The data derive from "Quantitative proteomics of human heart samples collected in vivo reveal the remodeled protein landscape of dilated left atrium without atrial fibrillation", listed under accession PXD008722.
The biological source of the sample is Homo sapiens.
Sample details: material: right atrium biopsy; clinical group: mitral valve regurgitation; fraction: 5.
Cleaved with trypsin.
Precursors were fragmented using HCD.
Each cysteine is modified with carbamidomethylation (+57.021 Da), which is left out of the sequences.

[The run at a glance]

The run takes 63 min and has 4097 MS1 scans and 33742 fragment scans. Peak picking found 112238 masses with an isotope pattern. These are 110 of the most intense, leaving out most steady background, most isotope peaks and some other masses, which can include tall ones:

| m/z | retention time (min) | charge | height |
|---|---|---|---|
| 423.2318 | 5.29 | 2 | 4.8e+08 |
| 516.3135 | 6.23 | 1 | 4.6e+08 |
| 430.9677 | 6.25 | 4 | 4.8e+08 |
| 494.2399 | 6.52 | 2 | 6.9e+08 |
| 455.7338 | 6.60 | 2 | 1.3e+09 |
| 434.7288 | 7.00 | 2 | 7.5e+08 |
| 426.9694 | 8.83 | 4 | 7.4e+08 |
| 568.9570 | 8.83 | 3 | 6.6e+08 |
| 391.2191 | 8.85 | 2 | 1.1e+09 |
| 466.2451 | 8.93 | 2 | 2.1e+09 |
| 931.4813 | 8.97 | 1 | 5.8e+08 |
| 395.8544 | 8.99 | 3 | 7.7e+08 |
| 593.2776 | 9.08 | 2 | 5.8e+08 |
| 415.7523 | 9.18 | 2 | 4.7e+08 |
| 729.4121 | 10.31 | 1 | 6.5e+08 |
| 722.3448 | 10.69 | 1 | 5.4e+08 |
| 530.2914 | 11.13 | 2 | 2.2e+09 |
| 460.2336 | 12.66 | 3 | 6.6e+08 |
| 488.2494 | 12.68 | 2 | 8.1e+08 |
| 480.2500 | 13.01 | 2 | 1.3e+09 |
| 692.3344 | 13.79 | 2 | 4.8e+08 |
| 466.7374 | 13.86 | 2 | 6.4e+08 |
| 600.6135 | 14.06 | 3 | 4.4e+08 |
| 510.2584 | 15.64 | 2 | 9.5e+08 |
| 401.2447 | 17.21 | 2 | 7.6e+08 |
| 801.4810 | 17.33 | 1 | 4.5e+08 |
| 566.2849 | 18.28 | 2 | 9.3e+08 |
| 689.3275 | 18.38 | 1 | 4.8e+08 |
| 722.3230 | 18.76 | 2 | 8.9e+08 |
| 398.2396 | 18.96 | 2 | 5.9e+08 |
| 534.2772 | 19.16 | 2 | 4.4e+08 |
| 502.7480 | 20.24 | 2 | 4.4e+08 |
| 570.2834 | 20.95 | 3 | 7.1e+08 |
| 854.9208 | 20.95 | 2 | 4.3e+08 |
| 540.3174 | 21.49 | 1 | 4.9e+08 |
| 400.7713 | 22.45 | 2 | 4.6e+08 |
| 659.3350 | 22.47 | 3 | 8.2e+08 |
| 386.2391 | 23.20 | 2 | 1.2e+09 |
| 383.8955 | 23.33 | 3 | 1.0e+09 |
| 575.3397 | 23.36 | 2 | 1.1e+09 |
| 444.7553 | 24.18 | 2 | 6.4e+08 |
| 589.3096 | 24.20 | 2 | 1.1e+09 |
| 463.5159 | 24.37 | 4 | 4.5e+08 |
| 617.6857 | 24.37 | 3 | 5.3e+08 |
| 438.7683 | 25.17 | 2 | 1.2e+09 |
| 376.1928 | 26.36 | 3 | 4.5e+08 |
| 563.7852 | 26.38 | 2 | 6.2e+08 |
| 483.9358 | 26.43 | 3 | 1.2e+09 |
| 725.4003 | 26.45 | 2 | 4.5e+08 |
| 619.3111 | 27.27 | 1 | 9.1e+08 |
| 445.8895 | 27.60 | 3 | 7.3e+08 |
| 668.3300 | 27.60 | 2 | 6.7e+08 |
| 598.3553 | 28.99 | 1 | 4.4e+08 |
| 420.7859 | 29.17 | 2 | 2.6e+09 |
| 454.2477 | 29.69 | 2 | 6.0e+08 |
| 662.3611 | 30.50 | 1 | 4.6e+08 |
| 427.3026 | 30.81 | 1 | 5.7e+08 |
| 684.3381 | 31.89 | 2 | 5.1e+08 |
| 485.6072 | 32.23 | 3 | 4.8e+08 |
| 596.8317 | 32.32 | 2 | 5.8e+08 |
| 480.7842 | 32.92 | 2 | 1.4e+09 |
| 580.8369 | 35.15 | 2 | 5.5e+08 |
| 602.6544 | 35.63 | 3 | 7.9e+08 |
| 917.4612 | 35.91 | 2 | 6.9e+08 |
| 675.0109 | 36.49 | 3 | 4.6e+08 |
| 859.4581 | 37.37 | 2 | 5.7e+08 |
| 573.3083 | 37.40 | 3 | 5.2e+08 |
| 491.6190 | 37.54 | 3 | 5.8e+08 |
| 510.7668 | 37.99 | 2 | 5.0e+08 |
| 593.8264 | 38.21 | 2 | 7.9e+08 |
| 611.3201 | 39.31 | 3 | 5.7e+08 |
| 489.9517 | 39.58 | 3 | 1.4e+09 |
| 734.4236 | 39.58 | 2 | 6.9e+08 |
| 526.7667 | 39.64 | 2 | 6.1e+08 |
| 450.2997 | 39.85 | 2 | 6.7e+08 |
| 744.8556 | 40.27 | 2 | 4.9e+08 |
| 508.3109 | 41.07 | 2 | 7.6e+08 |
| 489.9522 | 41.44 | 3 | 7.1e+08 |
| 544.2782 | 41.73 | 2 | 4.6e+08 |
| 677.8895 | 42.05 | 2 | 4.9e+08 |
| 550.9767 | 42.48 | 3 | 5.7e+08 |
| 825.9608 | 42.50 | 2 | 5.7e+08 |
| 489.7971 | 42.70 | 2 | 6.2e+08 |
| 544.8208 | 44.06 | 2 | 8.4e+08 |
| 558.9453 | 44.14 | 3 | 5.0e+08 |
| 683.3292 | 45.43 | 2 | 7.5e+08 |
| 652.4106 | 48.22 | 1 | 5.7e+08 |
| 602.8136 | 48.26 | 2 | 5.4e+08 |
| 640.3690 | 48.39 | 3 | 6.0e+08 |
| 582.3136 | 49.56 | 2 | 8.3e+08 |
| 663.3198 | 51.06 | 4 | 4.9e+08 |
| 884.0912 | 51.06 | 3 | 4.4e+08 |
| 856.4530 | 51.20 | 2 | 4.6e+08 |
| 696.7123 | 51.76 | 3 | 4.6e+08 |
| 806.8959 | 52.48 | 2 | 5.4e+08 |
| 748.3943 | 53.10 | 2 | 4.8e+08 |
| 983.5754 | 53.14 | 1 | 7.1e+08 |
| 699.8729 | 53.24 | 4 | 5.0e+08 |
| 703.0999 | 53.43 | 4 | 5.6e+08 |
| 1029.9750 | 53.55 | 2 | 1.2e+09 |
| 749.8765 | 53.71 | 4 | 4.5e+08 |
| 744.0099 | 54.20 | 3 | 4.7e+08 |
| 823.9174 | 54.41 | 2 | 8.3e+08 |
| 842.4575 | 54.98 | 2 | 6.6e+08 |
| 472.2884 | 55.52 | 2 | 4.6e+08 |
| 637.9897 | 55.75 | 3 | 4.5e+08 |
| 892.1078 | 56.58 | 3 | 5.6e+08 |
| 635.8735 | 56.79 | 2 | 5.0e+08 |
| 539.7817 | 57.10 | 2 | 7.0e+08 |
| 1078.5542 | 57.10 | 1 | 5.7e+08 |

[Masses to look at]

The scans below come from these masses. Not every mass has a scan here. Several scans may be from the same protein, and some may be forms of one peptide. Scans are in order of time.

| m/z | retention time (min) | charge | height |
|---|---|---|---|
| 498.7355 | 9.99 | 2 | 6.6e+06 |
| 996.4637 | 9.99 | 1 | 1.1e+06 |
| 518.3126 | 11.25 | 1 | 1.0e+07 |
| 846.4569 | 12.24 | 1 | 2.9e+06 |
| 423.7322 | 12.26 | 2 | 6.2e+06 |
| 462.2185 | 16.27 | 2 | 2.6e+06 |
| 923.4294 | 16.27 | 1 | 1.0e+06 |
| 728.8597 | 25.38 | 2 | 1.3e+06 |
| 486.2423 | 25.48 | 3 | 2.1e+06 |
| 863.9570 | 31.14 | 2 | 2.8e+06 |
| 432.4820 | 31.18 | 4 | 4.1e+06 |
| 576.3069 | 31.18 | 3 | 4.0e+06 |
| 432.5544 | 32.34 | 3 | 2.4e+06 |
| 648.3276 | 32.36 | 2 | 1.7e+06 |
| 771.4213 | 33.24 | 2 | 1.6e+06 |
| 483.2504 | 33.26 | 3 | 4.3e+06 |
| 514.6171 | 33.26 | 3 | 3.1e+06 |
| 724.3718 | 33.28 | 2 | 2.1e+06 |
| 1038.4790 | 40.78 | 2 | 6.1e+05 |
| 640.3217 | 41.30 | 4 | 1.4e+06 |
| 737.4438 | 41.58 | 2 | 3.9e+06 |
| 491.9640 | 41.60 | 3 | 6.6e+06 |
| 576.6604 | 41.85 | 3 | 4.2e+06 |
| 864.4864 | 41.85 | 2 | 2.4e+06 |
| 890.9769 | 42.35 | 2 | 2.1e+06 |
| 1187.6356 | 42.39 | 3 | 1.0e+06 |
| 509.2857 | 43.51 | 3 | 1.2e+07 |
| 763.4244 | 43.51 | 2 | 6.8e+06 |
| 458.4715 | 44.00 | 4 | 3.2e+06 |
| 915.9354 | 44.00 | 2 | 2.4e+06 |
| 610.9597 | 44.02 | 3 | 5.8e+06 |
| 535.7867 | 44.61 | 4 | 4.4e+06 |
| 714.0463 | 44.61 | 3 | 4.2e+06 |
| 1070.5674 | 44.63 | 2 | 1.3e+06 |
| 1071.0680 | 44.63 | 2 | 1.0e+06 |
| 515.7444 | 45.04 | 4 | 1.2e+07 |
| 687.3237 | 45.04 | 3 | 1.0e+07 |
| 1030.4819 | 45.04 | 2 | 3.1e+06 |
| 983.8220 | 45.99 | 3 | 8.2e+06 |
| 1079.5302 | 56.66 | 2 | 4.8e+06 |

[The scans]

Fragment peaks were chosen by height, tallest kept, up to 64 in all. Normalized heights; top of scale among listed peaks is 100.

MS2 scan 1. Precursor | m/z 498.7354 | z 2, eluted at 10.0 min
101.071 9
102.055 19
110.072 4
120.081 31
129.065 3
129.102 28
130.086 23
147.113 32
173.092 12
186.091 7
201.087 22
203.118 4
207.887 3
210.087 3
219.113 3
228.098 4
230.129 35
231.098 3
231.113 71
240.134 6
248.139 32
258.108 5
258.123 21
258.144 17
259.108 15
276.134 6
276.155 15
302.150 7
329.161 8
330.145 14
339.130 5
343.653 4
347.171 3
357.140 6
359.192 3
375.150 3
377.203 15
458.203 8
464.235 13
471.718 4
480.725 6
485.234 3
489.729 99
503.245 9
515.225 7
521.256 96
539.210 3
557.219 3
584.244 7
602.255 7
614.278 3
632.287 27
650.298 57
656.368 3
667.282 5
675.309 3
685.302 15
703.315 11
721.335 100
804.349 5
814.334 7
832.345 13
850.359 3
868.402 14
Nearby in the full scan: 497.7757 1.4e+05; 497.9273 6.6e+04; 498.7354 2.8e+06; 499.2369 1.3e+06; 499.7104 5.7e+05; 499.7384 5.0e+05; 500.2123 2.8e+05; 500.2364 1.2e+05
Likeliest peptide: QFAEGSTEK - secure, 99%
Source protein: Protein unc-45 homolog B (UNC45B, Q8IWX7)
What each peak is:
mz,ion
147.11,y1 +K
276.16,y2 +E
377.20,y3 +T
464.24,y4 +S
521.26,y5 +G
650.30,y6 +E
721.34,y7 +A
868.40,y8 +F
276.13,b2 +QF
347.17,b3 +A
850.36,b8
129.10,y1-H2O
130.09,y1-NH3
258.14,y2-H2O
359.19,y3-H2O
503.25,y5-H2O
632.29,y6-H2O
258.12,b2-H2O
259.11,b2-NH3
329.16,b3-H2O
330.15,b3-NH3
458.20,b4-H2O
515.23,b5-H2O
602.26,b6-H2O
832.35,b8-H2O
101.07,a1
248.14,a2
489.73,prec-H2O^2
173.09,internal AE-CO
201.09,internal AE
219.11,internal FA
231.10,internal TE
258.11,internal AEG
375.15,internal EGST
102.06,immonium E
120.08,immonium F

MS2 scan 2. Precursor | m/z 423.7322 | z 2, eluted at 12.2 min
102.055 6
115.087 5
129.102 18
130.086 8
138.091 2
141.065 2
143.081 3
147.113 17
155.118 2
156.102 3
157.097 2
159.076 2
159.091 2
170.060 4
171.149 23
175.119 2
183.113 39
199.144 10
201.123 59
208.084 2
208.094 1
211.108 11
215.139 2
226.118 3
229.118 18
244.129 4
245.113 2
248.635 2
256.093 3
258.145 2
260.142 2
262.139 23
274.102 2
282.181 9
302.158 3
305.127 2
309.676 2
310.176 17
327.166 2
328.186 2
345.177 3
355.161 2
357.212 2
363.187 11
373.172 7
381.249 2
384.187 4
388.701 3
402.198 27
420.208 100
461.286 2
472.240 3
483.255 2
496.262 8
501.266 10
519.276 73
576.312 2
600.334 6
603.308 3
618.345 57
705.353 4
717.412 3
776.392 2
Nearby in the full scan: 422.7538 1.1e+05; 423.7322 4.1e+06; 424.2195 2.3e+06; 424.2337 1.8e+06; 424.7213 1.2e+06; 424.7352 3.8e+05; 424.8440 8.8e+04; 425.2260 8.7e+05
Likeliest peptide: EVVVGTDK - secure, 99%
Source protein: Gamma-sarcoglycan (SGCG, Q13326)
What each peak is:
mz,ion
147.11,y1 +K
262.14,y2 +D
363.19,y3 +T
420.21,y4 +G
519.28,y5 +V
260.14,y5^2
618.35,y6 +V
309.68,y6^2
717.41,y7 +V
229.12,b2 +EV
328.19,b3 +V
129.10,y1-H2O
130.09,y1-NH3
244.13,y2-H2O
245.11,y2-NH3
345.18,y3-H2O
402.20,y4-H2O
501.27,y5-H2O
600.33,y6-H2O
211.11,b2-H2O
310.18,b3-H2O
102.06,a1
201.12,a2
141.07,internal GT-H2O
157.10,internal VG
159.08,internal GT
171.15,internal VV-CO
199.14,internal VV
256.09,internal GTD-H2O
258.15,internal VGT
274.10,internal GTD
357.21,internal VVGT
373.17,internal VGTD

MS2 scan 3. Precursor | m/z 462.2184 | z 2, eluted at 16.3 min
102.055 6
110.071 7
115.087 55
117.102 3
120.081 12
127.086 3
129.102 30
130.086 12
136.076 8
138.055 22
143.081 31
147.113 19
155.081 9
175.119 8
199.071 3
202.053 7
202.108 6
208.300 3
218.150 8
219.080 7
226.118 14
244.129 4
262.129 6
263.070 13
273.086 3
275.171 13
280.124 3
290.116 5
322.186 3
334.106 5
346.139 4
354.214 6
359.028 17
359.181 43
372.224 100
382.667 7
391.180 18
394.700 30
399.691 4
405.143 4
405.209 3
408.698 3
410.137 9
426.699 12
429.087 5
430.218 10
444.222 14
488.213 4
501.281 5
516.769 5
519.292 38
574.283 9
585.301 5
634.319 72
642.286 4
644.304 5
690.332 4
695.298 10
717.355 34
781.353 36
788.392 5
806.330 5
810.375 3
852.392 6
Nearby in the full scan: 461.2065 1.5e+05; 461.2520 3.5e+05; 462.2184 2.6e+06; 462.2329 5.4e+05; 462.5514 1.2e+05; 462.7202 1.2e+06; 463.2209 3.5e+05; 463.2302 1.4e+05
Likeliest peptide: AAM[+15.9949]DFPGAK - secure, 99%
Source protein: Aminomethyltransferase, mitochondrial (AMT, P48728)
What each peak is:
mz,ion
147.11,y1 +K
218.15,y2 +A
275.17,y3 +G
372.22,y4 +P
519.29,y5 +F
634.32,y6 +D
781.35,y7 +M[+15.9949]
391.18,y7^2
852.39,y8 +A
426.70,y8^2
143.08,b2 +AA
290.12,b3 +M[+15.9949]
405.14,b4 +D
129.10,y1-H2O
130.09,y1-NH3
354.21,y4-H2O
717.36,y7-CH4SO
359.18,y7-CH4SO^2
382.67,y7-NH3^2
788.39,y8-CH4SO
394.70,y8-CH4SO^2
226.12,b3-CH4SO
488.21,b5-CH4SO
642.29,b7-CH4SO
115.09,a2
430.22,prec-CH4SO^2
127.09,internal PG-CO
155.08,internal PG
219.08,internal AM[+15.9949]
263.07,internal M[+15.9949]D
334.11,internal AM[+15.9949]D
410.14,internal M[+15.9949]DF
120.08,immonium F

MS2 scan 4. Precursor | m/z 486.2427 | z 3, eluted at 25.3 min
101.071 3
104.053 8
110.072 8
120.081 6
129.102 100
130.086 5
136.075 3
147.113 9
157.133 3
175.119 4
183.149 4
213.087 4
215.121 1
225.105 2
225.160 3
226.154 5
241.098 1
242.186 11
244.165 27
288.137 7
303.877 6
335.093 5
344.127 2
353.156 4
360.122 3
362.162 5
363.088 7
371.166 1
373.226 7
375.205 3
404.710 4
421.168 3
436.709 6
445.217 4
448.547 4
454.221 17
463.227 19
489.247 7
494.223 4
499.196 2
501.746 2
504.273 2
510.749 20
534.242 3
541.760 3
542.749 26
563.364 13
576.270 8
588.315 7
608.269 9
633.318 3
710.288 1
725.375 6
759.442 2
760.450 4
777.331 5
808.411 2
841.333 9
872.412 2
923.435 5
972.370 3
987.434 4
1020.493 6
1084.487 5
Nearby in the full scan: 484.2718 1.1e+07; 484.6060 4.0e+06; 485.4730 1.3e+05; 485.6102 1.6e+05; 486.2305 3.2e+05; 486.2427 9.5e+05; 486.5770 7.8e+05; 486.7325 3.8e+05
Likeliest peptide: LKMPDM[+15.9949]HVNMPK - secure, 99%
Source protein: Neuroblast differentiation-associated protein AHNAK (AHNAK, Q09666)
What each peak is:
mz,ion
147.11,y1 +K
244.17,y2 +P
375.21,y3 +M
489.25,y4 +N
588.32,y5 +V
725.38,y6 +H
872.41,y7 +M[+15.9949]
436.71,y7^2
987.43,y8 +D
494.22,y8^2
1084.49,y9 +P
542.75,y9^2
608.27,y10^2 +M
448.55,y11^3 +K
242.19,b2 +LK
373.23,b3 +M
541.76,b9^2
129.10,y1-H2O
130.09,y1-NH3
226.15,y2-H2O
808.41,y7-CH4SO
404.71,y7-CH4SO^2
923.44,y8-CH4SO
1020.49,y9-CH4SO
510.75,y9-CH4SO^2
576.27,y10-CH4SO^2
225.16,b2-NH3
344.13,internal MPD
360.12,internal PDM[+15.9949]
499.20,internal DM[+15.9949]HV
710.29,internal PDM[+15.9949]HVN
104.05,immonium M
110.07,immonium H

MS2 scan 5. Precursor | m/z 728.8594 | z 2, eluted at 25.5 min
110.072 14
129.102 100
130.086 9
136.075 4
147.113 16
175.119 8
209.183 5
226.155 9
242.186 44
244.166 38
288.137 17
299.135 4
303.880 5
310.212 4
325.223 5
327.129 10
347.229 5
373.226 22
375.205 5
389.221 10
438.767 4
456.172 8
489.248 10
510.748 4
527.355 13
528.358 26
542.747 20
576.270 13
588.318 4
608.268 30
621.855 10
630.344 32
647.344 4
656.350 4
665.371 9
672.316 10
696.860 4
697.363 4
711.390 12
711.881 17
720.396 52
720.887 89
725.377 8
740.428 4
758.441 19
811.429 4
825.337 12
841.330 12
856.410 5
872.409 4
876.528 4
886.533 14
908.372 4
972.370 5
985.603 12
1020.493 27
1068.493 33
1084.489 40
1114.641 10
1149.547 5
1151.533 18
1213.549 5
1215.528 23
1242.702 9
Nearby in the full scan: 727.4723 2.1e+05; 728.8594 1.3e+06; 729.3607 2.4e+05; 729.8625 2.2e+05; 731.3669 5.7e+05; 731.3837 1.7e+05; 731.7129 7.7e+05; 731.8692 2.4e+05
Same neutral mass as scan 4, at another charge and at about the same time. The peaks in common include scan 4's y3, y4, y5, y6, y7, y9, y9^2 and y10^2.
Likeliest peptide: LKMPDM[+15.9949]HVNMPK - secure, 99%
Source protein: Neuroblast differentiation-associated protein AHNAK (AHNAK, Q09666)
What each peak is:
mz,ion
147.11,y1 +K
244.17,y2 +P
375.21,y3 +M
489.25,y4 +N
588.32,y5 +V
725.38,y6 +H
872.41,y7 +M[+15.9949]
1084.49,y9 +PD
542.75,y9^2
1215.53,y10 +M
608.27,y10^2
672.32,y11^2 +K
242.19,b2 +LK
373.23,b3 +M
1213.55,b10
129.10,y1-H2O
130.09,y1-NH3
226.16,y2-H2O
1020.49,y9-CH4SO
510.75,y9-CH4SO^2
1151.53,y10-CH4SO
576.27,y10-CH4SO^2
1149.55,b10-CH4SO
696.86,prec-CH4SO^2
110.07,immonium H
697.36,prec-CH4SO^2 isotope

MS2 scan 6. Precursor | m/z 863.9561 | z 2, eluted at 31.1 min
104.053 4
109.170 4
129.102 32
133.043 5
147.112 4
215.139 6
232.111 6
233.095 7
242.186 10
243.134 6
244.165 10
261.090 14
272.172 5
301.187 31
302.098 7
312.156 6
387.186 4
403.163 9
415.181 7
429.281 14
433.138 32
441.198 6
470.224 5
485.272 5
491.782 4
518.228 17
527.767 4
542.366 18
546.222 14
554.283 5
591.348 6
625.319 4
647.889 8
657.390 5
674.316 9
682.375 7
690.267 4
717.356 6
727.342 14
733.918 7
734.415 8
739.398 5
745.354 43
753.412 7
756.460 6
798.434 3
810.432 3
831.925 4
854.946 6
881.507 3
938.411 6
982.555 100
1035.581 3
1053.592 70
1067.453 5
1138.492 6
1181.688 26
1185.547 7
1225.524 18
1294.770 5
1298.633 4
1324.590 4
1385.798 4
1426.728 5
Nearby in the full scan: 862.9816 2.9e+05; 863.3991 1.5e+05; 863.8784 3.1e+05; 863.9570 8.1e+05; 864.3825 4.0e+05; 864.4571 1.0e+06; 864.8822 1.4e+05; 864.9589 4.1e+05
Likeliest peptide: MEGDLKAPEVDIKGPK - secure, 99%
Source protein: Neuroblast differentiation-associated protein AHNAK (AHNAK, Q09666)
What each peak is:
mz,ion
147.11,y1 +K
244.17,y2 +P
301.19,y3 +G
429.28,y4 +K
542.37,y5 +I
657.39,y6 +D
756.46,y7 +V
982.56,y9 +PE
491.78,y9^2
1053.59,y10 +A
1181.69,y11 +K
591.35,y11^2
1294.77,y12 +L
647.89,y12^2
733.92,y14^2 +GD
798.43,y15^2 +E
261.09,b2 +ME
433.14,b4 +GD
546.22,b5 +L
674.32,b6 +K
745.35,b7 +A
1185.55,b11
1298.63,b12 +I
1426.73,b13 +K
129.10,y1-H2O
1035.58,y10-H2O
727.34,b7-H2O
233.10,a2
518.23,a5
717.36,a7
854.95,prec-H2O^2
242.19,internal LK
302.10,internal EGD
415.18,internal EGDL
441.20,internal PEVD
554.28,internal PEVDI
682.38,internal PEVDIK
104.05,immonium M
734.42,y14^2 isotope

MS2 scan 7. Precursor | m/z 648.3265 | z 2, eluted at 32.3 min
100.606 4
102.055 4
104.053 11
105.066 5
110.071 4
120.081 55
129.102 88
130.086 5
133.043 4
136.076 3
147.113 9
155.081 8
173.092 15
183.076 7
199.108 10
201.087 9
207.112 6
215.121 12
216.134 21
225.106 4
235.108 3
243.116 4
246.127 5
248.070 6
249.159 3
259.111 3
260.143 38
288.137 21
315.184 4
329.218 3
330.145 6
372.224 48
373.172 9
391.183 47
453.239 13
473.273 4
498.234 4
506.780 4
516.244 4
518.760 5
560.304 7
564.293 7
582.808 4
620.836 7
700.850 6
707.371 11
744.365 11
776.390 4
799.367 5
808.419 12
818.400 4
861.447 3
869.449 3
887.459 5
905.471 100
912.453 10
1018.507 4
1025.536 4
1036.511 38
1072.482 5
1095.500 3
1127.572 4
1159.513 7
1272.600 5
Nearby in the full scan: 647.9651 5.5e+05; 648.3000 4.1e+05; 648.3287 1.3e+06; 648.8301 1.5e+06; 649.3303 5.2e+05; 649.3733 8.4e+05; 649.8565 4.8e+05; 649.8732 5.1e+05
Likeliest peptide: MKMPTFSTPGAK - secure, 99%
Source protein: Neuroblast differentiation-associated protein AHNAK (AHNAK, Q09666)
What each peak is:
mz,ion
147.11,y1 +K
372.22,y4 +PGA
473.27,y5 +T
560.30,y6 +S
707.37,y7 +F
808.42,y8 +T
905.47,y9 +P
453.24,y9^2
1036.51,y10 +M
518.76,y10^2
582.81,y11^2 +K
260.14,b2 +MK
391.18,b3 +M
129.10,y1-H2O
130.09,y1-NH3
887.46,y9-H2O
1018.51,y10-H2O
243.12,b2-NH3
373.17,b3-H2O
155.08,internal PG
199.11,internal PT
207.11,internal FS-CO
235.11,internal FS
330.15,internal MPT
104.05,immonium M
120.08,immonium F

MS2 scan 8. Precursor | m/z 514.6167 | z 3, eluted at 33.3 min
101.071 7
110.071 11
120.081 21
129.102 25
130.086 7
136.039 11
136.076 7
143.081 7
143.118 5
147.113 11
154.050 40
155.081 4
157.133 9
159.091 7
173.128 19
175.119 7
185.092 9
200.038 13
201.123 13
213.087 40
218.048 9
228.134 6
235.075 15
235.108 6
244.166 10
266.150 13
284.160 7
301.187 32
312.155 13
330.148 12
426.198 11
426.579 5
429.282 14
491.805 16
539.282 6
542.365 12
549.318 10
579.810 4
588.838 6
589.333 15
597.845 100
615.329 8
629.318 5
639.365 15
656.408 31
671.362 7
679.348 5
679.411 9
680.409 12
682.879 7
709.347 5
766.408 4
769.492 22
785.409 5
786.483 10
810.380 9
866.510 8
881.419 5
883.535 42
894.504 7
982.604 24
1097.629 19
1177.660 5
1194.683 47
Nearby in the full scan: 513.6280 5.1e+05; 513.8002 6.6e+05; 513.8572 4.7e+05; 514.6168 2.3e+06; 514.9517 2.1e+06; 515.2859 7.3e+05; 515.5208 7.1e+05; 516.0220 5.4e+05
Likeliest peptide: ISM[+15.9949]PDVNLNLKGPK - secure, 99%
Source protein: Neuroblast differentiation-associated protein AHNAK (AHNAK, Q09666)
What each peak is:
mz,ion
147.11,y1 +K
244.17,y2 +P
301.19,y3 +G
429.28,y4 +K
542.37,y5 +L
656.41,y6 +N
769.49,y7 +L
883.54,y8 +N
982.60,y9 +V
491.81,y9^2
1097.63,y10 +D
549.32,y10^2
1194.68,y11 +P
597.85,y11^2
671.36,y12^2 +M[+15.9949]
201.12,b2 +IS
129.10,y1-H2O
130.09,y1-NH3
284.16,y3-NH3
866.51,y8-NH3
1177.66,y11-NH3
588.84,y11-H2O^2
589.33,y11-NH3^2
639.37,y12-CH4SO^2
330.15,b3-H2O
709.35,b7-CH4SO
173.13,a2
155.08,internal GP
185.09,internal PD-CO
213.09,internal PD
228.13,internal NL
235.08,internal SM[+15.9949]
312.16,internal PDV
426.20,internal PDVN
539.28,internal PDVNL

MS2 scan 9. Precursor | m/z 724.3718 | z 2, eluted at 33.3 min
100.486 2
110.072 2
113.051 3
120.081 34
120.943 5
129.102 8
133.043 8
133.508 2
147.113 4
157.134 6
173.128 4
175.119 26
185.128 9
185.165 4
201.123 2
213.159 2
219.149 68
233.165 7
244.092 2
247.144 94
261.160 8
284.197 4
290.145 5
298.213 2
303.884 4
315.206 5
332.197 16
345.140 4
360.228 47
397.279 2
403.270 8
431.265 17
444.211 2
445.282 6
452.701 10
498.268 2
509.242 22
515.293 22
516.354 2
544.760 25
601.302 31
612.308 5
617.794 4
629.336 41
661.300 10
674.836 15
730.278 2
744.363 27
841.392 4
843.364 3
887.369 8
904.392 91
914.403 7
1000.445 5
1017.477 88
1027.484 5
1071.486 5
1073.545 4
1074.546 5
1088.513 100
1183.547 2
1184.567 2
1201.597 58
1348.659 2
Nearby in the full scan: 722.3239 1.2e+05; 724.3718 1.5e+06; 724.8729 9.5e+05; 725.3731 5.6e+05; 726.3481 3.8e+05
Likeliest peptide: VFLALCDNPKDR - secure, 99%
Source protein: Protein unc-45 homolog B (UNC45B, Q8IWX7)
What each peak is:
mz,ion
175.12,y1 +R
290.15,y2 +D
515.29,y4 +PK
629.34,y5 +N
744.36,y6 +D
904.39,y7 +C
452.70,y7^2
1017.48,y8 +L
509.24,y8^2
1088.51,y9 +A
544.76,y9^2
1201.60,y10 +L
601.30,y10^2
1348.66,y11 +F
674.84,y11^2
247.14,b2 +VF
360.23,b3 +L
431.27,b4 +A
498.27,y4-NH3
612.31,y5-NH3
887.37,y7-NH3
1000.45,y8-NH3
1071.49,y9-NH3
1184.57,y10-NH3
219.15,a2
403.27,a4
157.13,internal LA-CO
185.13,internal LA
233.17,internal FL-CO
261.16,internal FL
298.21,internal LAL
332.20,internal FLA
445.28,internal FLAL
120.08,immonium F
133.04,immonium C(cam)

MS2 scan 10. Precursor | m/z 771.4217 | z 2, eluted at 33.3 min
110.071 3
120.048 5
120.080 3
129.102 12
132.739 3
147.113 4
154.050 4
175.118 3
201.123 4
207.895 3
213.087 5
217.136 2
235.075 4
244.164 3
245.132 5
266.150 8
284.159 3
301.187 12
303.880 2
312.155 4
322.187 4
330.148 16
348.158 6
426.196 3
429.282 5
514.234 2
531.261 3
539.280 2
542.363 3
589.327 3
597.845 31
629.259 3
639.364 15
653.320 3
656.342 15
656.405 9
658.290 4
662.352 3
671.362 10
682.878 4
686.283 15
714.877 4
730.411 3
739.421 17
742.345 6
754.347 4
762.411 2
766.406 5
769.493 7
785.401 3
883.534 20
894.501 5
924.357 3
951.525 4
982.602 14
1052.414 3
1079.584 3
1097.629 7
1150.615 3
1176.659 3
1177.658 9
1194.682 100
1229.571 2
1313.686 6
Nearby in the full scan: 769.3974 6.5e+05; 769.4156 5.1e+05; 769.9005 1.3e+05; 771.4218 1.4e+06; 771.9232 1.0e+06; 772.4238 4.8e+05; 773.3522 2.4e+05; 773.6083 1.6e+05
Same neutral mass as scan 8, at another charge and at about the same time. Shared peaks include scan 8's y6, y7, y8, y9, y10, y11, y11^2 and y12^2.
Likeliest peptide: ISM[+15.9949]PDVNLNLKGPK - secure, 99%
Source protein: Neuroblast differentiation-associated protein AHNAK (AHNAK, Q09666)
What each peak is:
mz,ion
147.11,y1 +K
244.16,y2 +P
301.19,y3 +G
429.28,y4 +K
542.36,y5 +L
656.41,y6 +N
769.49,y7 +L
883.53,y8 +N
982.60,y9 +V
1097.63,y10 +D
1194.68,y11 +P
597.85,y11^2
671.36,y12^2 +M[+15.9949]
714.88,y13^2 +S
201.12,b2 +IS
348.16,b3 +M[+15.9949]
129.10,y1-H2O
284.16,y3-NH3
1177.66,y11-NH3
589.33,y11-NH3^2
639.36,y12-CH4SO^2
662.35,y12-H2O^2
682.88,y13-CH4SO^2
330.15,b3-H2O
739.42,prec-CH4SO^2
762.41,prec-H2O^2
213.09,internal PD
235.08,internal SM[+15.9949]
312.16,internal PDV
426.20,internal PDVN
539.28,internal PDVNL
653.32,internal PDVNLN

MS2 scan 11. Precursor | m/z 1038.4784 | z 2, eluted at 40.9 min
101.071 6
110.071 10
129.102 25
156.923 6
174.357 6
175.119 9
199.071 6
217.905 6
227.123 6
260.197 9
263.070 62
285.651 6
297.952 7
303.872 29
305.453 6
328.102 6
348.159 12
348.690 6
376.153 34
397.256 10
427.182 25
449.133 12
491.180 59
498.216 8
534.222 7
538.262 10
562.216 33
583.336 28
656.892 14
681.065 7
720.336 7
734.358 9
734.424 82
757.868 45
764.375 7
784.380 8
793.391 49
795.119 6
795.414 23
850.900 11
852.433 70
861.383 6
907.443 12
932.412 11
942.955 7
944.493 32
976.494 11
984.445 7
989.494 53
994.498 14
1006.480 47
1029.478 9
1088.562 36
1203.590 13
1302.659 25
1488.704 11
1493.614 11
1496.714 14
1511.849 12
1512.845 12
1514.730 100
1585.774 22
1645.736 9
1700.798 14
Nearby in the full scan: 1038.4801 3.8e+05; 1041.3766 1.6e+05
Likeliest peptide: M[+15.9949]DIDAPDVDVHGPDWHLK - secure, 99%
Source protein: Neuroblast differentiation-associated protein AHNAK (AHNAK, Q09666)
What each peak is:
mz,ion
260.20,y2 +LK
397.26,y3 +H
583.34,y4 +W
795.41,y6 +PD
852.43,y7 +G
989.49,y8 +H
1088.56,y9 +V
1203.59,y10 +D
1302.66,y11 +V
1514.73,y13 +PD
757.87,y13^2
1585.77,y14 +A
793.39,y14^2
1700.80,y15 +D
850.90,y15^2
907.44,y16^2 +I
263.07,b2 +M[+15.9949]D
376.15,b3 +I
491.18,b4 +D
562.22,b5 +A
1493.61,b14
129.10,y1-H2O
1496.71,y13-H2O
784.38,y14-H2O^2
199.07,b2-CH4SO
427.18,b4-CH4SO
498.22,b5-CH4SO
348.16,a3
534.22,a5
1006.48,prec-CH4SO^2
1029.48,prec-H2O^2
110.07,immonium H

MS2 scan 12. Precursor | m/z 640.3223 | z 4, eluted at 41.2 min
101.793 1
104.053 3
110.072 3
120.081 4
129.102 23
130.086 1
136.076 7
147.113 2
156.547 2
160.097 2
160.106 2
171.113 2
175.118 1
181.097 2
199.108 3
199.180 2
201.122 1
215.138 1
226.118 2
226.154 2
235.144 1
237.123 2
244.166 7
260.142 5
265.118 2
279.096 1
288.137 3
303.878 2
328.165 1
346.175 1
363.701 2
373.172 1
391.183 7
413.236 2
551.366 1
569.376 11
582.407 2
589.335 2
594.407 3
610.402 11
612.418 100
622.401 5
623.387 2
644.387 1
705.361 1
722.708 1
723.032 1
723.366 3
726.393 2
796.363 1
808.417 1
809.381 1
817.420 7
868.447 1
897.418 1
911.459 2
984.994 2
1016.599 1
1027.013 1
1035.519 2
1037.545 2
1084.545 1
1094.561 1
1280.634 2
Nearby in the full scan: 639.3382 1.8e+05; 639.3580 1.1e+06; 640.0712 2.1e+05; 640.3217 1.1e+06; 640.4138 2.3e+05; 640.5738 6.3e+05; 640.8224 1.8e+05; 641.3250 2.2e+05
Likeliest peptide: MKMPTFSTPGAKGEGPDVHMTLPK picked at isotope +1 - secure, 99%
Source protein: Neuroblast differentiation-associated protein AHNAK (AHNAK, Q09666)
What each peak is:
mz,ion
147.11,y1 +K
244.17,y2 +P
589.34,y5 +MTL
726.39,y6 +H
363.70,y6^2
413.24,y7^2 +V
1037.55,y9 +PD
1094.56,y10 +G
1280.63,y12 +GE
817.42,y16^2
911.46,y18^2 +ST
984.99,y19^2 +F
1035.52,y20^2 +T
723.03,y21^3 +P
260.14,b2 +MK
391.18,b3 +M
129.10,y1-H2O
130.09,y1-NH3
226.15,y2-H2O
808.42,y16-H2O^2
1027.01,y20-NH3^2
373.17,b3-H2O
226.12,internal PGA
328.17,internal PTF-H2O
346.18,internal PTF
104.05,immonium M
110.07,immonium H
120.08,immonium F
723.37,y21^3 isotope

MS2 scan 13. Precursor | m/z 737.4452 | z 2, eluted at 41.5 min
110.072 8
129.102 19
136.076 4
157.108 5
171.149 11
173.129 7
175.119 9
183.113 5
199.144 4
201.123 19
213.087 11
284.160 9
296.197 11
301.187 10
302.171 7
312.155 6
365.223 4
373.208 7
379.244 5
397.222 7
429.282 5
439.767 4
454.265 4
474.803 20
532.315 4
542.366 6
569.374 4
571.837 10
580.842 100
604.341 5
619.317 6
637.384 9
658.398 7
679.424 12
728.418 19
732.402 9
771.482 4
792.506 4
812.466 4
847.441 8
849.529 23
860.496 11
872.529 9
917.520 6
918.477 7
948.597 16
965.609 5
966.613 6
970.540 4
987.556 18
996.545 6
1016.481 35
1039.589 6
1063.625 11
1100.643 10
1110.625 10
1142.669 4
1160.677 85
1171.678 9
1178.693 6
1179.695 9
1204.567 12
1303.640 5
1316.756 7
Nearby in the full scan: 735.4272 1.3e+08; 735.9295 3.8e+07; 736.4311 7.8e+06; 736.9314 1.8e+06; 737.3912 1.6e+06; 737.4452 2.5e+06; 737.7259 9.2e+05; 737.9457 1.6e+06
Likeliest peptide: ISIPDVGLHLKGPK - secure, 99%
Source protein: Neuroblast differentiation-associated protein AHNAK (AHNAK, Q09666)
What each peak is:
mz,ion
301.19,y3 +GPK
429.28,y4 +K
542.37,y5 +L
679.42,y6 +H
792.51,y7 +L
849.53,y8 +G
948.60,y9 +V
474.80,y9^2
1063.63,y10 +D
532.32,y10^2
1160.68,y11 +P
580.84,y11^2
637.38,y12^2 +I
201.12,b2 +IS
129.10,y1-H2O
284.16,y3-NH3
1142.67,y11-H2O
571.84,y11-H2O^2
183.11,b2-H2O
296.20,b3-H2O
173.13,a2
213.09,internal PD
312.16,internal PDV
379.24,internal HLK
619.32,internal PDVGLH
110.07,immonium H

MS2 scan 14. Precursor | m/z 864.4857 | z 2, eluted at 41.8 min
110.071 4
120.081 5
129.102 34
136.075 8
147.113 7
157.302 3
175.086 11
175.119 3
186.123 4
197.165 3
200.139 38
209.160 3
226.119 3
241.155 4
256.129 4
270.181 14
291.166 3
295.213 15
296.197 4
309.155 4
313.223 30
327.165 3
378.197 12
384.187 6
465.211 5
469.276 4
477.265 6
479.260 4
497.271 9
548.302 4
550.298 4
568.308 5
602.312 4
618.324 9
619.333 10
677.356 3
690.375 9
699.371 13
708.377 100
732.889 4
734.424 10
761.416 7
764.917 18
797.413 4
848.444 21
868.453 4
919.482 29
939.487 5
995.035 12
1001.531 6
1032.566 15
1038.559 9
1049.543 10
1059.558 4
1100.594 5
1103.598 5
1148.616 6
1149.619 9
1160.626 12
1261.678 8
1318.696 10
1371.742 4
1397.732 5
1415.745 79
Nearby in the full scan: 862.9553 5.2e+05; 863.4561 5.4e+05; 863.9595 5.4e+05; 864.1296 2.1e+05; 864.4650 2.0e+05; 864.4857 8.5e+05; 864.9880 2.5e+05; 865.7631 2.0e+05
Likeliest peptide: AKIPGTGALASAAAAVSGSK - secure, 99%
Source protein: Reticulon-2 (RTN2, O75298)
What each peak is:
mz,ion
147.11,y1 +K
291.17,y3 +GS
378.20,y4 +S
477.27,y5 +V
548.30,y6 +A
619.33,y7 +A
690.38,y8 +A
761.42,y9 +A
848.44,y10 +S
919.48,y11 +A
1032.57,y12 +L
1103.60,y13 +A
1160.63,y14 +G
1261.68,y15 +T
1318.70,y16 +G
1415.75,y17 +P
708.38,y17^2
764.92,y18^2 +I
200.14,b2 +AK
313.22,b3 +I
129.10,y1-H2O
602.31,y7-NH3
1397.73,y17-H2O
699.37,y17-H2O^2
295.21,b3-H2O
296.20,b3-NH3
256.13,internal PGT
384.19,internal PGTGA
497.27,internal PGTGAL

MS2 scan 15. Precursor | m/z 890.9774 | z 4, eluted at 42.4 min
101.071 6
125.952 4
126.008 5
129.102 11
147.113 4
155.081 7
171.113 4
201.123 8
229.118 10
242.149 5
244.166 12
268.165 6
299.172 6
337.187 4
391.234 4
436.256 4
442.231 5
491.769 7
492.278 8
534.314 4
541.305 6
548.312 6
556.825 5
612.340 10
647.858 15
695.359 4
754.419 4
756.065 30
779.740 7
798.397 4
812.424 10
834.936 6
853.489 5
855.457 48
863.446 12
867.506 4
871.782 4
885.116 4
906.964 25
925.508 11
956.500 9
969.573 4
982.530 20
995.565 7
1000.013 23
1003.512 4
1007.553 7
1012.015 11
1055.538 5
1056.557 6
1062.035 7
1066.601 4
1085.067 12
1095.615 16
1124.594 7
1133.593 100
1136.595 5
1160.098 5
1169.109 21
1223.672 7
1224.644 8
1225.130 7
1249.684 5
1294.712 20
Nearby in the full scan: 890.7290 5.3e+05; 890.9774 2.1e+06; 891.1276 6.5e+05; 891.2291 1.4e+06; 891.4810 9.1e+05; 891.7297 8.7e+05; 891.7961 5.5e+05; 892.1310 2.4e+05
Likeliest peptide: VEGGVKGGQIGLQAPGLSVSGPQGHLESGSGKVTFPK picked at isotope +1 - secure, 99%
Source protein: Neuroblast differentiation-associated protein AHNAK (AHNAK, Q09666)
What each peak is:
mz,ion
147.11,y1 +K
244.17,y2 +P
391.23,y3 +F
492.28,y4 +T
1007.55,y10
1136.60,y11 +E
1249.68,y12 +L
834.94,y16^2
863.45,y17^2 +G
906.96,y18^2 +S
956.50,y19^2 +V
1000.01,y20^2 +S
1056.56,y21^2 +L
1085.07,y22^2 +G
1133.59,y23^2 +P
756.07,y23^3
1169.11,y24^2 +A
779.74,y24^3
229.12,b2 +VE
442.23,b5 +GGV
812.42,b9
925.51,b10 +I
982.53,b11 +G
491.77,b11^2
1095.62,b12 +L
548.31,b12^2
1223.67,b13 +Q
612.34,b13^2
1294.71,b14 +A
647.86,b14^2
129.10,y1-H2O
1124.59,y23-H2O^2
1160.10,y24-H2O^2
201.12,a2
155.08,internal PG
171.11,internal IG
242.15,internal QI
268.17,internal PGL
299.17,internal GQI
101.07,immonium Q

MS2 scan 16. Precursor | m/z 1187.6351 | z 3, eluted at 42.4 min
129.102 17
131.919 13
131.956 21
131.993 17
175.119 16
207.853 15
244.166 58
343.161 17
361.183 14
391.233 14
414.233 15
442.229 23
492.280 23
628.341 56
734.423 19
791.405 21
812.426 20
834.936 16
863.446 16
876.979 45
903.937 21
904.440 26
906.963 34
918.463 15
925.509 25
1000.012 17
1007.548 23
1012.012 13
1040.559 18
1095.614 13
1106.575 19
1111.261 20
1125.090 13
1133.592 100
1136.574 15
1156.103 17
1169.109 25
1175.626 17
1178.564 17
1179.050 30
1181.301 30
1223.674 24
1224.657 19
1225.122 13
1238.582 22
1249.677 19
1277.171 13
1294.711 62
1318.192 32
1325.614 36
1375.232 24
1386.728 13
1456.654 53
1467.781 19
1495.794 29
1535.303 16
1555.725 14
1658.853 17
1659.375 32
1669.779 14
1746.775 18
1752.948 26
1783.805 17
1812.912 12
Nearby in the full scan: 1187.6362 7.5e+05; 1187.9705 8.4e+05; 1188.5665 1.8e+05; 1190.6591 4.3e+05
Likeliest peptide: VEGGVKGGQIGLQAPGLSVSGPQGHLESGSGKVTFPK picked at isotope +1 - secure, 99%
Source protein: Neuroblast differentiation-associated protein AHNAK (AHNAK, Q09666)
What each peak is:
mz,ion
244.17,y2 +PK
391.23,y3 +F
492.28,y4 +T
1007.55,y10
1249.68,y12 +LE
1386.73,y13 +H
834.94,y16^2 +PQG
863.45,y17^2 +G
1812.91,y18 +S
906.96,y18^2
1000.01,y20^2 +SV
1133.59,y23^2 +PGL
1169.11,y24^2 +A
1318.19,y27^2 +GLQ
1495.79,y31^2
1111.26,y35^3
343.16,b4
442.23,b5 +V
812.43,b9
925.51,b10 +I
1095.61,b12 +GL
1223.67,b13 +Q
1294.71,b14 +A
1156.10,b25^2
1277.17,b27^2 +LE
1658.85,b35^2
129.10,y1-H2O
414.23,a5
1181.30,prec-H2O^3

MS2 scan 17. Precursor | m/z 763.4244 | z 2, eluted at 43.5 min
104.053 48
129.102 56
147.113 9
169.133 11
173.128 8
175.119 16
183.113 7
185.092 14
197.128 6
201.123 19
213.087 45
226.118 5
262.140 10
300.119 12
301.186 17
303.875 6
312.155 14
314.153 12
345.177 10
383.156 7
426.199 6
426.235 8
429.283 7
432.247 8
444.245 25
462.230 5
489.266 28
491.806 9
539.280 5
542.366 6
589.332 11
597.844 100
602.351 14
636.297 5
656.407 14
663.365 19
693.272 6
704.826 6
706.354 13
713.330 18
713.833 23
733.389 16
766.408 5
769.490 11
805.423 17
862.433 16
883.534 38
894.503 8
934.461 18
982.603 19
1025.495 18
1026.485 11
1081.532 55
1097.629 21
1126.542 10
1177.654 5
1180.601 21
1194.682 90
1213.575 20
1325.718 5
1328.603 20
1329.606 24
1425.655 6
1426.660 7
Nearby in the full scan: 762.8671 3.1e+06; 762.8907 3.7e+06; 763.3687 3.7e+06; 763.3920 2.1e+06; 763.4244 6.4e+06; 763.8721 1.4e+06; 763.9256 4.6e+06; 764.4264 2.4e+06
Relative to scan 8, the neutral mass is about 15.99 Da lighter. Recurring here: that scan's y6, y7, y8, y9, y9^2, y10, y11 and y11^2. Shifted by that mass, divided by the ion's charge: that scan's y12^2 to 663.37.
Likeliest peptide: ISMPDVNLNLKGPK - secure, 99%
Source protein: Neuroblast differentiation-associated protein AHNAK (AHNAK, Q09666)
What each peak is:
mz,ion
147.11,y1 +K
301.19,y3 +GP
429.28,y4 +K
542.37,y5 +L
656.41,y6 +N
769.49,y7 +L
883.53,y8 +N
982.60,y9 +V
491.81,y9^2
1097.63,y10 +D
1194.68,y11 +P
597.84,y11^2
1325.72,y12 +M
663.37,y12^2
201.12,b2 +IS
129.10,y1-H2O
1177.65,y11-NH3
589.33,y11-NH3^2
183.11,b2-H2O
314.15,b3-H2O
173.13,a2
185.09,internal PD-CO
213.09,internal PD
312.16,internal PDV
426.20,internal PDVN
539.28,internal PDVNL
104.05,immonium M
Probably co-isolated: TDKVFEVMLATDR, 2+, precursor 762.89. Ions: y1 175.12, b3 345.18, b4 444.25, y4 462.23, y6 706.35, y7 805.42, y8 934.46, y9 1081.53, y10 1180.60

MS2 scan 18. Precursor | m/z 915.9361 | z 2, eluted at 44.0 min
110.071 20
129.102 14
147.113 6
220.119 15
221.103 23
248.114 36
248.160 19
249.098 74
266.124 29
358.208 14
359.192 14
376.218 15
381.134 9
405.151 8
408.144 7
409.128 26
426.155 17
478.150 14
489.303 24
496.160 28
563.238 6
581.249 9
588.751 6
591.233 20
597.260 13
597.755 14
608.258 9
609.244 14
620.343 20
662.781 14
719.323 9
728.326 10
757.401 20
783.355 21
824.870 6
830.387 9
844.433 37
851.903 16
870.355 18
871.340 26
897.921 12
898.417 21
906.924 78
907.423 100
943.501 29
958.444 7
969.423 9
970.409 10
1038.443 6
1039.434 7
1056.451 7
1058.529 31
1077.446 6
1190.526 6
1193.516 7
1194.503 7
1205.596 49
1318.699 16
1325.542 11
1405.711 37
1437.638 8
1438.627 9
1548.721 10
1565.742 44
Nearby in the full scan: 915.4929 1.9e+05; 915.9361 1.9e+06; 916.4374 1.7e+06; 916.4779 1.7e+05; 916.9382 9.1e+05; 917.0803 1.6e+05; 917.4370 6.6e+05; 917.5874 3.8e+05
Likeliest peptide: QHCSLFDVSHMLQTK - secure, 99%
Source protein: Aminomethyltransferase, mitochondrial (AMT, P48728)
What each peak is:
mz,ion
147.11,y1 +K
248.16,y2 +T
376.22,y3 +Q
489.30,y4 +L
620.34,y5 +M
757.40,y6 +H
844.43,y7 +S
943.50,y8 +V
1058.53,y9 +D
1205.60,y10 +F
1405.71,y12 +SL
1565.74,y13 +C
851.90,y14^2 +H
266.12,b2 +QH
426.16,b3 +C
728.33,b12^2
129.10,y1-H2O
358.21,y3-H2O
359.19,y3-NH3
1548.72,y13-NH3
248.11,b2-H2O
249.10,b2-NH3
408.14,b3-H2O
409.13,b3-NH3
496.16,b4-NH3
608.26,b5-H2O
609.24,b5-NH3
870.36,b7-H2O
871.34,b7-NH3
969.42,b8-H2O
970.41,b8-NH3
1056.45,b9-H2O
1193.52,b10-H2O
1194.50,b10-NH3
597.26,b10-H2O^2
597.76,b10-NH3^2
1325.54,b11-NH3
662.78,b11-H2O^2
1437.64,b12-H2O
1438.63,b12-NH3
719.32,b12-H2O^2
783.36,b13-H2O^2
906.92,prec-H2O^2
907.42,prec-NH3^2
110.07,immonium H

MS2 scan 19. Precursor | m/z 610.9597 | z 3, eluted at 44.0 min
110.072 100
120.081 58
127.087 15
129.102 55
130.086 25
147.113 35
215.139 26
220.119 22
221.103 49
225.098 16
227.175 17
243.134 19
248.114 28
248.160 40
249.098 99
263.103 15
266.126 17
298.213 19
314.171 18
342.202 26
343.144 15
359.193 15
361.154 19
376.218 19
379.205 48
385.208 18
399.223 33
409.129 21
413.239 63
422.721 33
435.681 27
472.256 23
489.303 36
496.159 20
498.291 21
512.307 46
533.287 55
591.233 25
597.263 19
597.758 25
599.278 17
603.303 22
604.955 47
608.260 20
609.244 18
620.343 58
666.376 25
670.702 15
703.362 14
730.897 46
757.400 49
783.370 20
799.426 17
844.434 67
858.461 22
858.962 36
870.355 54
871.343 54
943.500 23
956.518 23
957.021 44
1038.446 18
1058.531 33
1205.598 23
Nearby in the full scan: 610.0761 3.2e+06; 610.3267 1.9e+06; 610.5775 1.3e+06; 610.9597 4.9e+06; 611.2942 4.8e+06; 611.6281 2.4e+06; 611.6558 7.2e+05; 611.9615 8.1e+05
Same neutral mass as scan 18, in a different charge state and at about the same time. Recurring here: that scan's y3, y4, y5, y6, y7, y8, y9 and y10.
Likeliest peptide: QHCSLFDVSHMLQTK - secure, 99%
Source protein: Aminomethyltransferase, mitochondrial (AMT, P48728)
What each peak is:
mz,ion
147.11,y1 +K
248.16,y2 +T
376.22,y3 +Q
489.30,y4 +L
620.34,y5 +M
757.40,y6 +H
379.21,y6^2
844.43,y7 +S
422.72,y7^2
943.50,y8 +V
472.26,y8^2
1058.53,y9 +D
1205.60,y10 +F
603.30,y10^2
703.36,y12^2 +SL
783.37,y13^2 +C
266.13,b2 +QH
129.10,y1-H2O
130.09,y1-NH3
359.19,y3-NH3
248.11,b2-H2O
249.10,b2-NH3
409.13,b3-NH3
496.16,b4-NH3
608.26,b5-H2O
609.24,b5-NH3
870.36,b7-H2O
871.34,b7-NH3
435.68,b7-H2O^2
597.26,b10-H2O^2
597.76,b10-NH3^2
604.96,prec-H2O^3
225.10,internal SH
263.10,internal FD
343.14,internal CSL-H2O
361.15,internal CSL
110.07,immonium H
120.08,immonium F

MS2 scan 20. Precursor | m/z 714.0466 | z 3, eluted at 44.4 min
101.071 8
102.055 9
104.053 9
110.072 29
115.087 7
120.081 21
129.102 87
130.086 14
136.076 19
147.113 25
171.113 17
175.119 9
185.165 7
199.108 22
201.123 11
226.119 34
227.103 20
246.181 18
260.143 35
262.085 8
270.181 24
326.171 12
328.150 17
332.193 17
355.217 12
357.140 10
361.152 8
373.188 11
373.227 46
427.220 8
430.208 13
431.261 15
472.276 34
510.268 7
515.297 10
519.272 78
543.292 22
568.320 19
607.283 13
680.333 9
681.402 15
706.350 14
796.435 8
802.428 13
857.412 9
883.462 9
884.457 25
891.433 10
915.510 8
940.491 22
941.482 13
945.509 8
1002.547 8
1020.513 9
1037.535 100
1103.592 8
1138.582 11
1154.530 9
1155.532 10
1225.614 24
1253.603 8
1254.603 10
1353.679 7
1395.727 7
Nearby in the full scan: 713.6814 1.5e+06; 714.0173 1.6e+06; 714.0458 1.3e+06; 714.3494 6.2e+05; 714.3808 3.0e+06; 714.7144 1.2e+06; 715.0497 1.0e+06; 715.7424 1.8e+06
Likeliest peptide: MKLPQFGISTPGSDLHVNAK - secure, 99%
Source protein: Neuroblast differentiation-associated protein AHNAK (AHNAK, Q09666)
What each peak is:
mz,ion
147.11,y1 +K
332.19,y3 +NA
431.26,y4 +V
568.32,y5 +H
681.40,y6 +L
796.44,y7 +D
883.46,y8 +S
940.49,y9 +G
1037.54,y10 +P
519.27,y10^2
1138.58,y11 +T
1225.61,y12 +S
1395.73,y14 +GI
884.46,y17^2 +PQF
260.14,b2 +MK
373.23,b3 +L
802.43,b7
915.51,b8 +I
1002.55,b9 +S
1103.59,b10 +T
129.10,y1-H2O
130.09,y1-NH3
201.12,y2-NH3
1020.51,y10-NH3
510.27,y10-H2O^2
355.22,b3-H2O
543.29,b10-H2O^2
171.11,internal GI
199.11,internal TP
226.12,internal PQ
357.14,internal PGSD
373.19,internal PQF
430.21,internal PQFG
607.28,internal PGSDLH
101.07,immonium Q
104.05,immonium M
110.07,immonium H
120.08,immonium F

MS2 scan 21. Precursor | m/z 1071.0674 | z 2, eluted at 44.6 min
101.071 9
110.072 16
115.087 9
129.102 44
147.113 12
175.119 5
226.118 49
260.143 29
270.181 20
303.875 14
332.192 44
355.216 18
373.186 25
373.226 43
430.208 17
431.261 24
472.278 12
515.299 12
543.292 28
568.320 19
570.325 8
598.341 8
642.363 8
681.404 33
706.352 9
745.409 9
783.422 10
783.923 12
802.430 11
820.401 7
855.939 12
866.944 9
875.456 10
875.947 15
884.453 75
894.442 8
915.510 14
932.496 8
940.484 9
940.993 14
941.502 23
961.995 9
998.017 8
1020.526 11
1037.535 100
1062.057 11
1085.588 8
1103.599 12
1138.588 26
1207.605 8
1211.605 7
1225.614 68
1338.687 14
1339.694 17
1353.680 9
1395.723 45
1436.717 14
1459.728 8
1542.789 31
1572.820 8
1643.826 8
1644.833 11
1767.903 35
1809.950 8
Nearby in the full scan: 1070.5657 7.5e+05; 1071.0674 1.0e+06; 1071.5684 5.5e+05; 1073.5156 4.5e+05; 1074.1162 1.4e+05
Likeliest peptide: MKLPQFGISTPGSDLHVNAK picked at isotope +1 - secure, 99%
Source protein: Neuroblast differentiation-associated protein AHNAK (AHNAK, Q09666)
What each peak is:
mz,ion
147.11,y1 +K
332.19,y3 +NA
431.26,y4 +V
568.32,y5 +H
681.40,y6 +L
940.48,y9 +GSD
1037.54,y10 +P
1138.59,y11 +T
1225.61,y12 +S
1395.72,y14 +GI
1542.79,y15 +F
1767.90,y17 +PQ
884.45,y17^2
940.99,y18^2 +L
260.14,b2 +MK
373.23,b3 +L
598.34,b5 +PQ
745.41,b6 +F
802.43,b7 +G
915.51,b8 +I
1103.60,b10 +ST
1459.73,b14
1572.82,b15 +L
962.00,b18^2 +HVN
129.10,y1-H2O
1207.61,y12-H2O
875.46,y17-H2O^2
875.95,y17-NH3^2
355.22,b3-H2O
1085.59,b10-H2O
543.29,b10-H2O^2
1062.06,prec-NH3^2
226.12,internal PQ
373.19,internal PQF
430.21,internal PQFG
101.07,immonium Q
110.07,immonium H
941.50,y18^2 isotope

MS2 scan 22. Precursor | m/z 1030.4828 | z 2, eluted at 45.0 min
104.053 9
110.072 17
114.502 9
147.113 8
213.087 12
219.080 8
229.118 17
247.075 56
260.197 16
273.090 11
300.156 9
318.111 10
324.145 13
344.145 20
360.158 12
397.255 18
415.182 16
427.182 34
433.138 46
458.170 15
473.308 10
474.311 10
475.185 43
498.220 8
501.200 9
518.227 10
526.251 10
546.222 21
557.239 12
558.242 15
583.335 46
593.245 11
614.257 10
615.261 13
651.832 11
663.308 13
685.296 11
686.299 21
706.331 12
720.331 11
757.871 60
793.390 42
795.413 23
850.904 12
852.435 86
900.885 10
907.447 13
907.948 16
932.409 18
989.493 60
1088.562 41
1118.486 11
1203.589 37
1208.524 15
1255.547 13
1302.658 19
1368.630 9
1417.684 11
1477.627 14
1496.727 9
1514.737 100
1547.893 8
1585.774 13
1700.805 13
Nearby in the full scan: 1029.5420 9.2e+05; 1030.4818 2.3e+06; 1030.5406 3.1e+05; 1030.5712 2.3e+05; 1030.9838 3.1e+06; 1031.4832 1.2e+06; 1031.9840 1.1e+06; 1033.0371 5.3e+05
Compared with scan 11, the neutral mass is about 15.99 Da lighter. The peaks in common include that scan's y11, y13, y13^2, y14, y14^2, y15, y15^2 and y16^2. Moved by the same mass: scan 11's b2 to 247.08, b3 to 360.16, b4 to 475.19, b5 to 546.22, b14 to 1477.63.
Likeliest peptide: MDIDAPDVDVHGPDWHLK - secure, 99%
Source protein: Neuroblast differentiation-associated protein AHNAK (AHNAK, Q09666)
What each peak is:
mz,ion
147.11,y1 +K
260.20,y2 +L
397.26,y3 +H
583.34,y4 +W
795.41,y6 +PD
852.44,y7 +G
989.49,y8 +H
1088.56,y9 +V
1203.59,y10 +D
1302.66,y11 +V
651.83,y11^2
1417.68,y12 +D
1514.74,y13 +P
757.87,y13^2
1585.77,y14 +A
793.39,y14^2
1700.81,y15 +D
850.90,y15^2
907.45,y16^2 +I
247.08,b2 +MD
360.16,b3 +I
475.19,b4 +D
546.22,b5 +A
1208.52,b11
1477.63,b14 +GPD
900.89,b16^2 +WH
1496.73,y13-H2O
219.08,a2
518.23,a5
213.09,internal PD
229.12,internal DI
300.16,internal IDA
324.15,internal WH
344.15,internal DID
415.18,internal DIDA
427.18,internal PDVD
526.25,internal PDVDV
663.31,internal PDVDVH
104.05,immonium M
110.07,immonium H
907.95,y16^2 isotope

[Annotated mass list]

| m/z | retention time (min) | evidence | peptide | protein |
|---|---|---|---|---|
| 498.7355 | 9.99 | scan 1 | QFAEGSTEK | UNC45B |
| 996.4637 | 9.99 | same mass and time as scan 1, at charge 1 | QFAEGSTEK | UNC45B |
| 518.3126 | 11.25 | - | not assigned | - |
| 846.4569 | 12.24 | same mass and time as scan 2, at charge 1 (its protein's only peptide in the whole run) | EVVVGTDK | SGCG (rests on one peptide) |
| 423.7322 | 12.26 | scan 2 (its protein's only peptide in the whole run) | EVVVGTDK | SGCG (rests on one peptide) |
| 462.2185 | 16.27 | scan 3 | AAM[+15.9949]DFPGAK | AMT |
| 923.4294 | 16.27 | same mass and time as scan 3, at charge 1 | AAM[+15.9949]DFPGAK | AMT |
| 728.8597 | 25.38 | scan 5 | LKMPDM[+15.9949]HVNMPK | AHNAK |
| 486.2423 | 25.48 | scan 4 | LKMPDM[+15.9949]HVNMPK | AHNAK |
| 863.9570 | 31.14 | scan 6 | MEGDLKAPEVDIKGPK | AHNAK |
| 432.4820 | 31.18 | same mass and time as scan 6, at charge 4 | MEGDLKAPEVDIKGPK | AHNAK |
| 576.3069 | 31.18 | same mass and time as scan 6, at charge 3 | MEGDLKAPEVDIKGPK | AHNAK |
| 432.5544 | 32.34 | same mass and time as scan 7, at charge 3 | MKMPTFSTPGAK | AHNAK |
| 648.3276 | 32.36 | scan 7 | MKMPTFSTPGAK | AHNAK |
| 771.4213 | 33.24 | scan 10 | ISM[+15.9949]PDVNLNLKGPK | AHNAK |
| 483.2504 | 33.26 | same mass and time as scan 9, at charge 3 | VFLALCDNPKDR | UNC45B |
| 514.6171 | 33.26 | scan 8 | ISM[+15.9949]PDVNLNLKGPK | AHNAK |
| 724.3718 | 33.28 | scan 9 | VFLALCDNPKDR | UNC45B |
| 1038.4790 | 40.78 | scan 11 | M[+15.9949]DIDAPDVDVHGPDWHLK | AHNAK |
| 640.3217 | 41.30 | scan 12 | MKMPTFSTPGAKGEGPDVHMTLPK picked at isotope +1 | AHNAK |
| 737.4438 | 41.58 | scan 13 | ISIPDVGLHLKGPK | AHNAK |
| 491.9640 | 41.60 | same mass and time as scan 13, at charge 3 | ISIPDVGLHLKGPK | AHNAK |
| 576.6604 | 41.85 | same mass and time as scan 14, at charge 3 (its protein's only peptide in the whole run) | AKIPGTGALASAAAAVSGSK | RTN2 (rests on one peptide) |
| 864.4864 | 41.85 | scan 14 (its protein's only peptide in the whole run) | AKIPGTGALASAAAAVSGSK | RTN2 (rests on one peptide) |
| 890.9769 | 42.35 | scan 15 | VEGGVKGGQIGLQAPGLSVSGPQGHLESGSGKVTFPK picked at isotope +1 | AHNAK |
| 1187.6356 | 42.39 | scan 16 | VEGGVKGGQIGLQAPGLSVSGPQGHLESGSGKVTFPK picked at isotope +1 | AHNAK |
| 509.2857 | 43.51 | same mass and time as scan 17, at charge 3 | ISMPDVNLNLKGPK | AHNAK |
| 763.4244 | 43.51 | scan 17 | ISMPDVNLNLKGPK | AHNAK |
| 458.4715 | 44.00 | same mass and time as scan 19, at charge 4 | QHCSLFDVSHMLQTK | AMT |
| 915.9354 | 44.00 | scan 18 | QHCSLFDVSHMLQTK | AMT |
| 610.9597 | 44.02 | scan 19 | QHCSLFDVSHMLQTK | AMT |
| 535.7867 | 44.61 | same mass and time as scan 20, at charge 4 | MKLPQFGISTPGSDLHVNAK | AHNAK |
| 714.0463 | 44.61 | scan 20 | MKLPQFGISTPGSDLHVNAK | AHNAK |
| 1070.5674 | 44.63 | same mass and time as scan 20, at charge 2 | MKLPQFGISTPGSDLHVNAK | AHNAK |
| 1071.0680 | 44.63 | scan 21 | MKLPQFGISTPGSDLHVNAK picked at isotope +1 | AHNAK |
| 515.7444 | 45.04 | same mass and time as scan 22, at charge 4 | MDIDAPDVDVHGPDWHLK | AHNAK |
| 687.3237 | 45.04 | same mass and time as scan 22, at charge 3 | MDIDAPDVDVHGPDWHLK | AHNAK |
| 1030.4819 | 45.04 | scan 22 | MDIDAPDVDVHGPDWHLK | AHNAK |
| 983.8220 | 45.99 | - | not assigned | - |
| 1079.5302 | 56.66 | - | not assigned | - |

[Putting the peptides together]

- Scans 1 and 9: 2 peptides of Protein unc-45 homolog B (UNC45B, Q8IWX7). These scans cover residues 501-509 and 656-667 of its 931 residues.
- Scans 3, 18 and 19: 2 peptides of Aminomethyltransferase, mitochondrial (AMT, P48728). These scans cover residues 74-88 and 298-306 of its 403 residues.
- Scans 4, 5, 6, 7, 8, 10, 11, 12, 13, 15, 16, 17, 20, 21 and 22: 9 peptides of Neuroblast differentiation-associated protein AHNAK (AHNAK, Q09666). These scans cover residues 631-654, 1451-1464, 2030-2047, 2184-2197, 3281-3292, 4026-4041, 5406-5425 and 5624-5660 of its 5890 residues.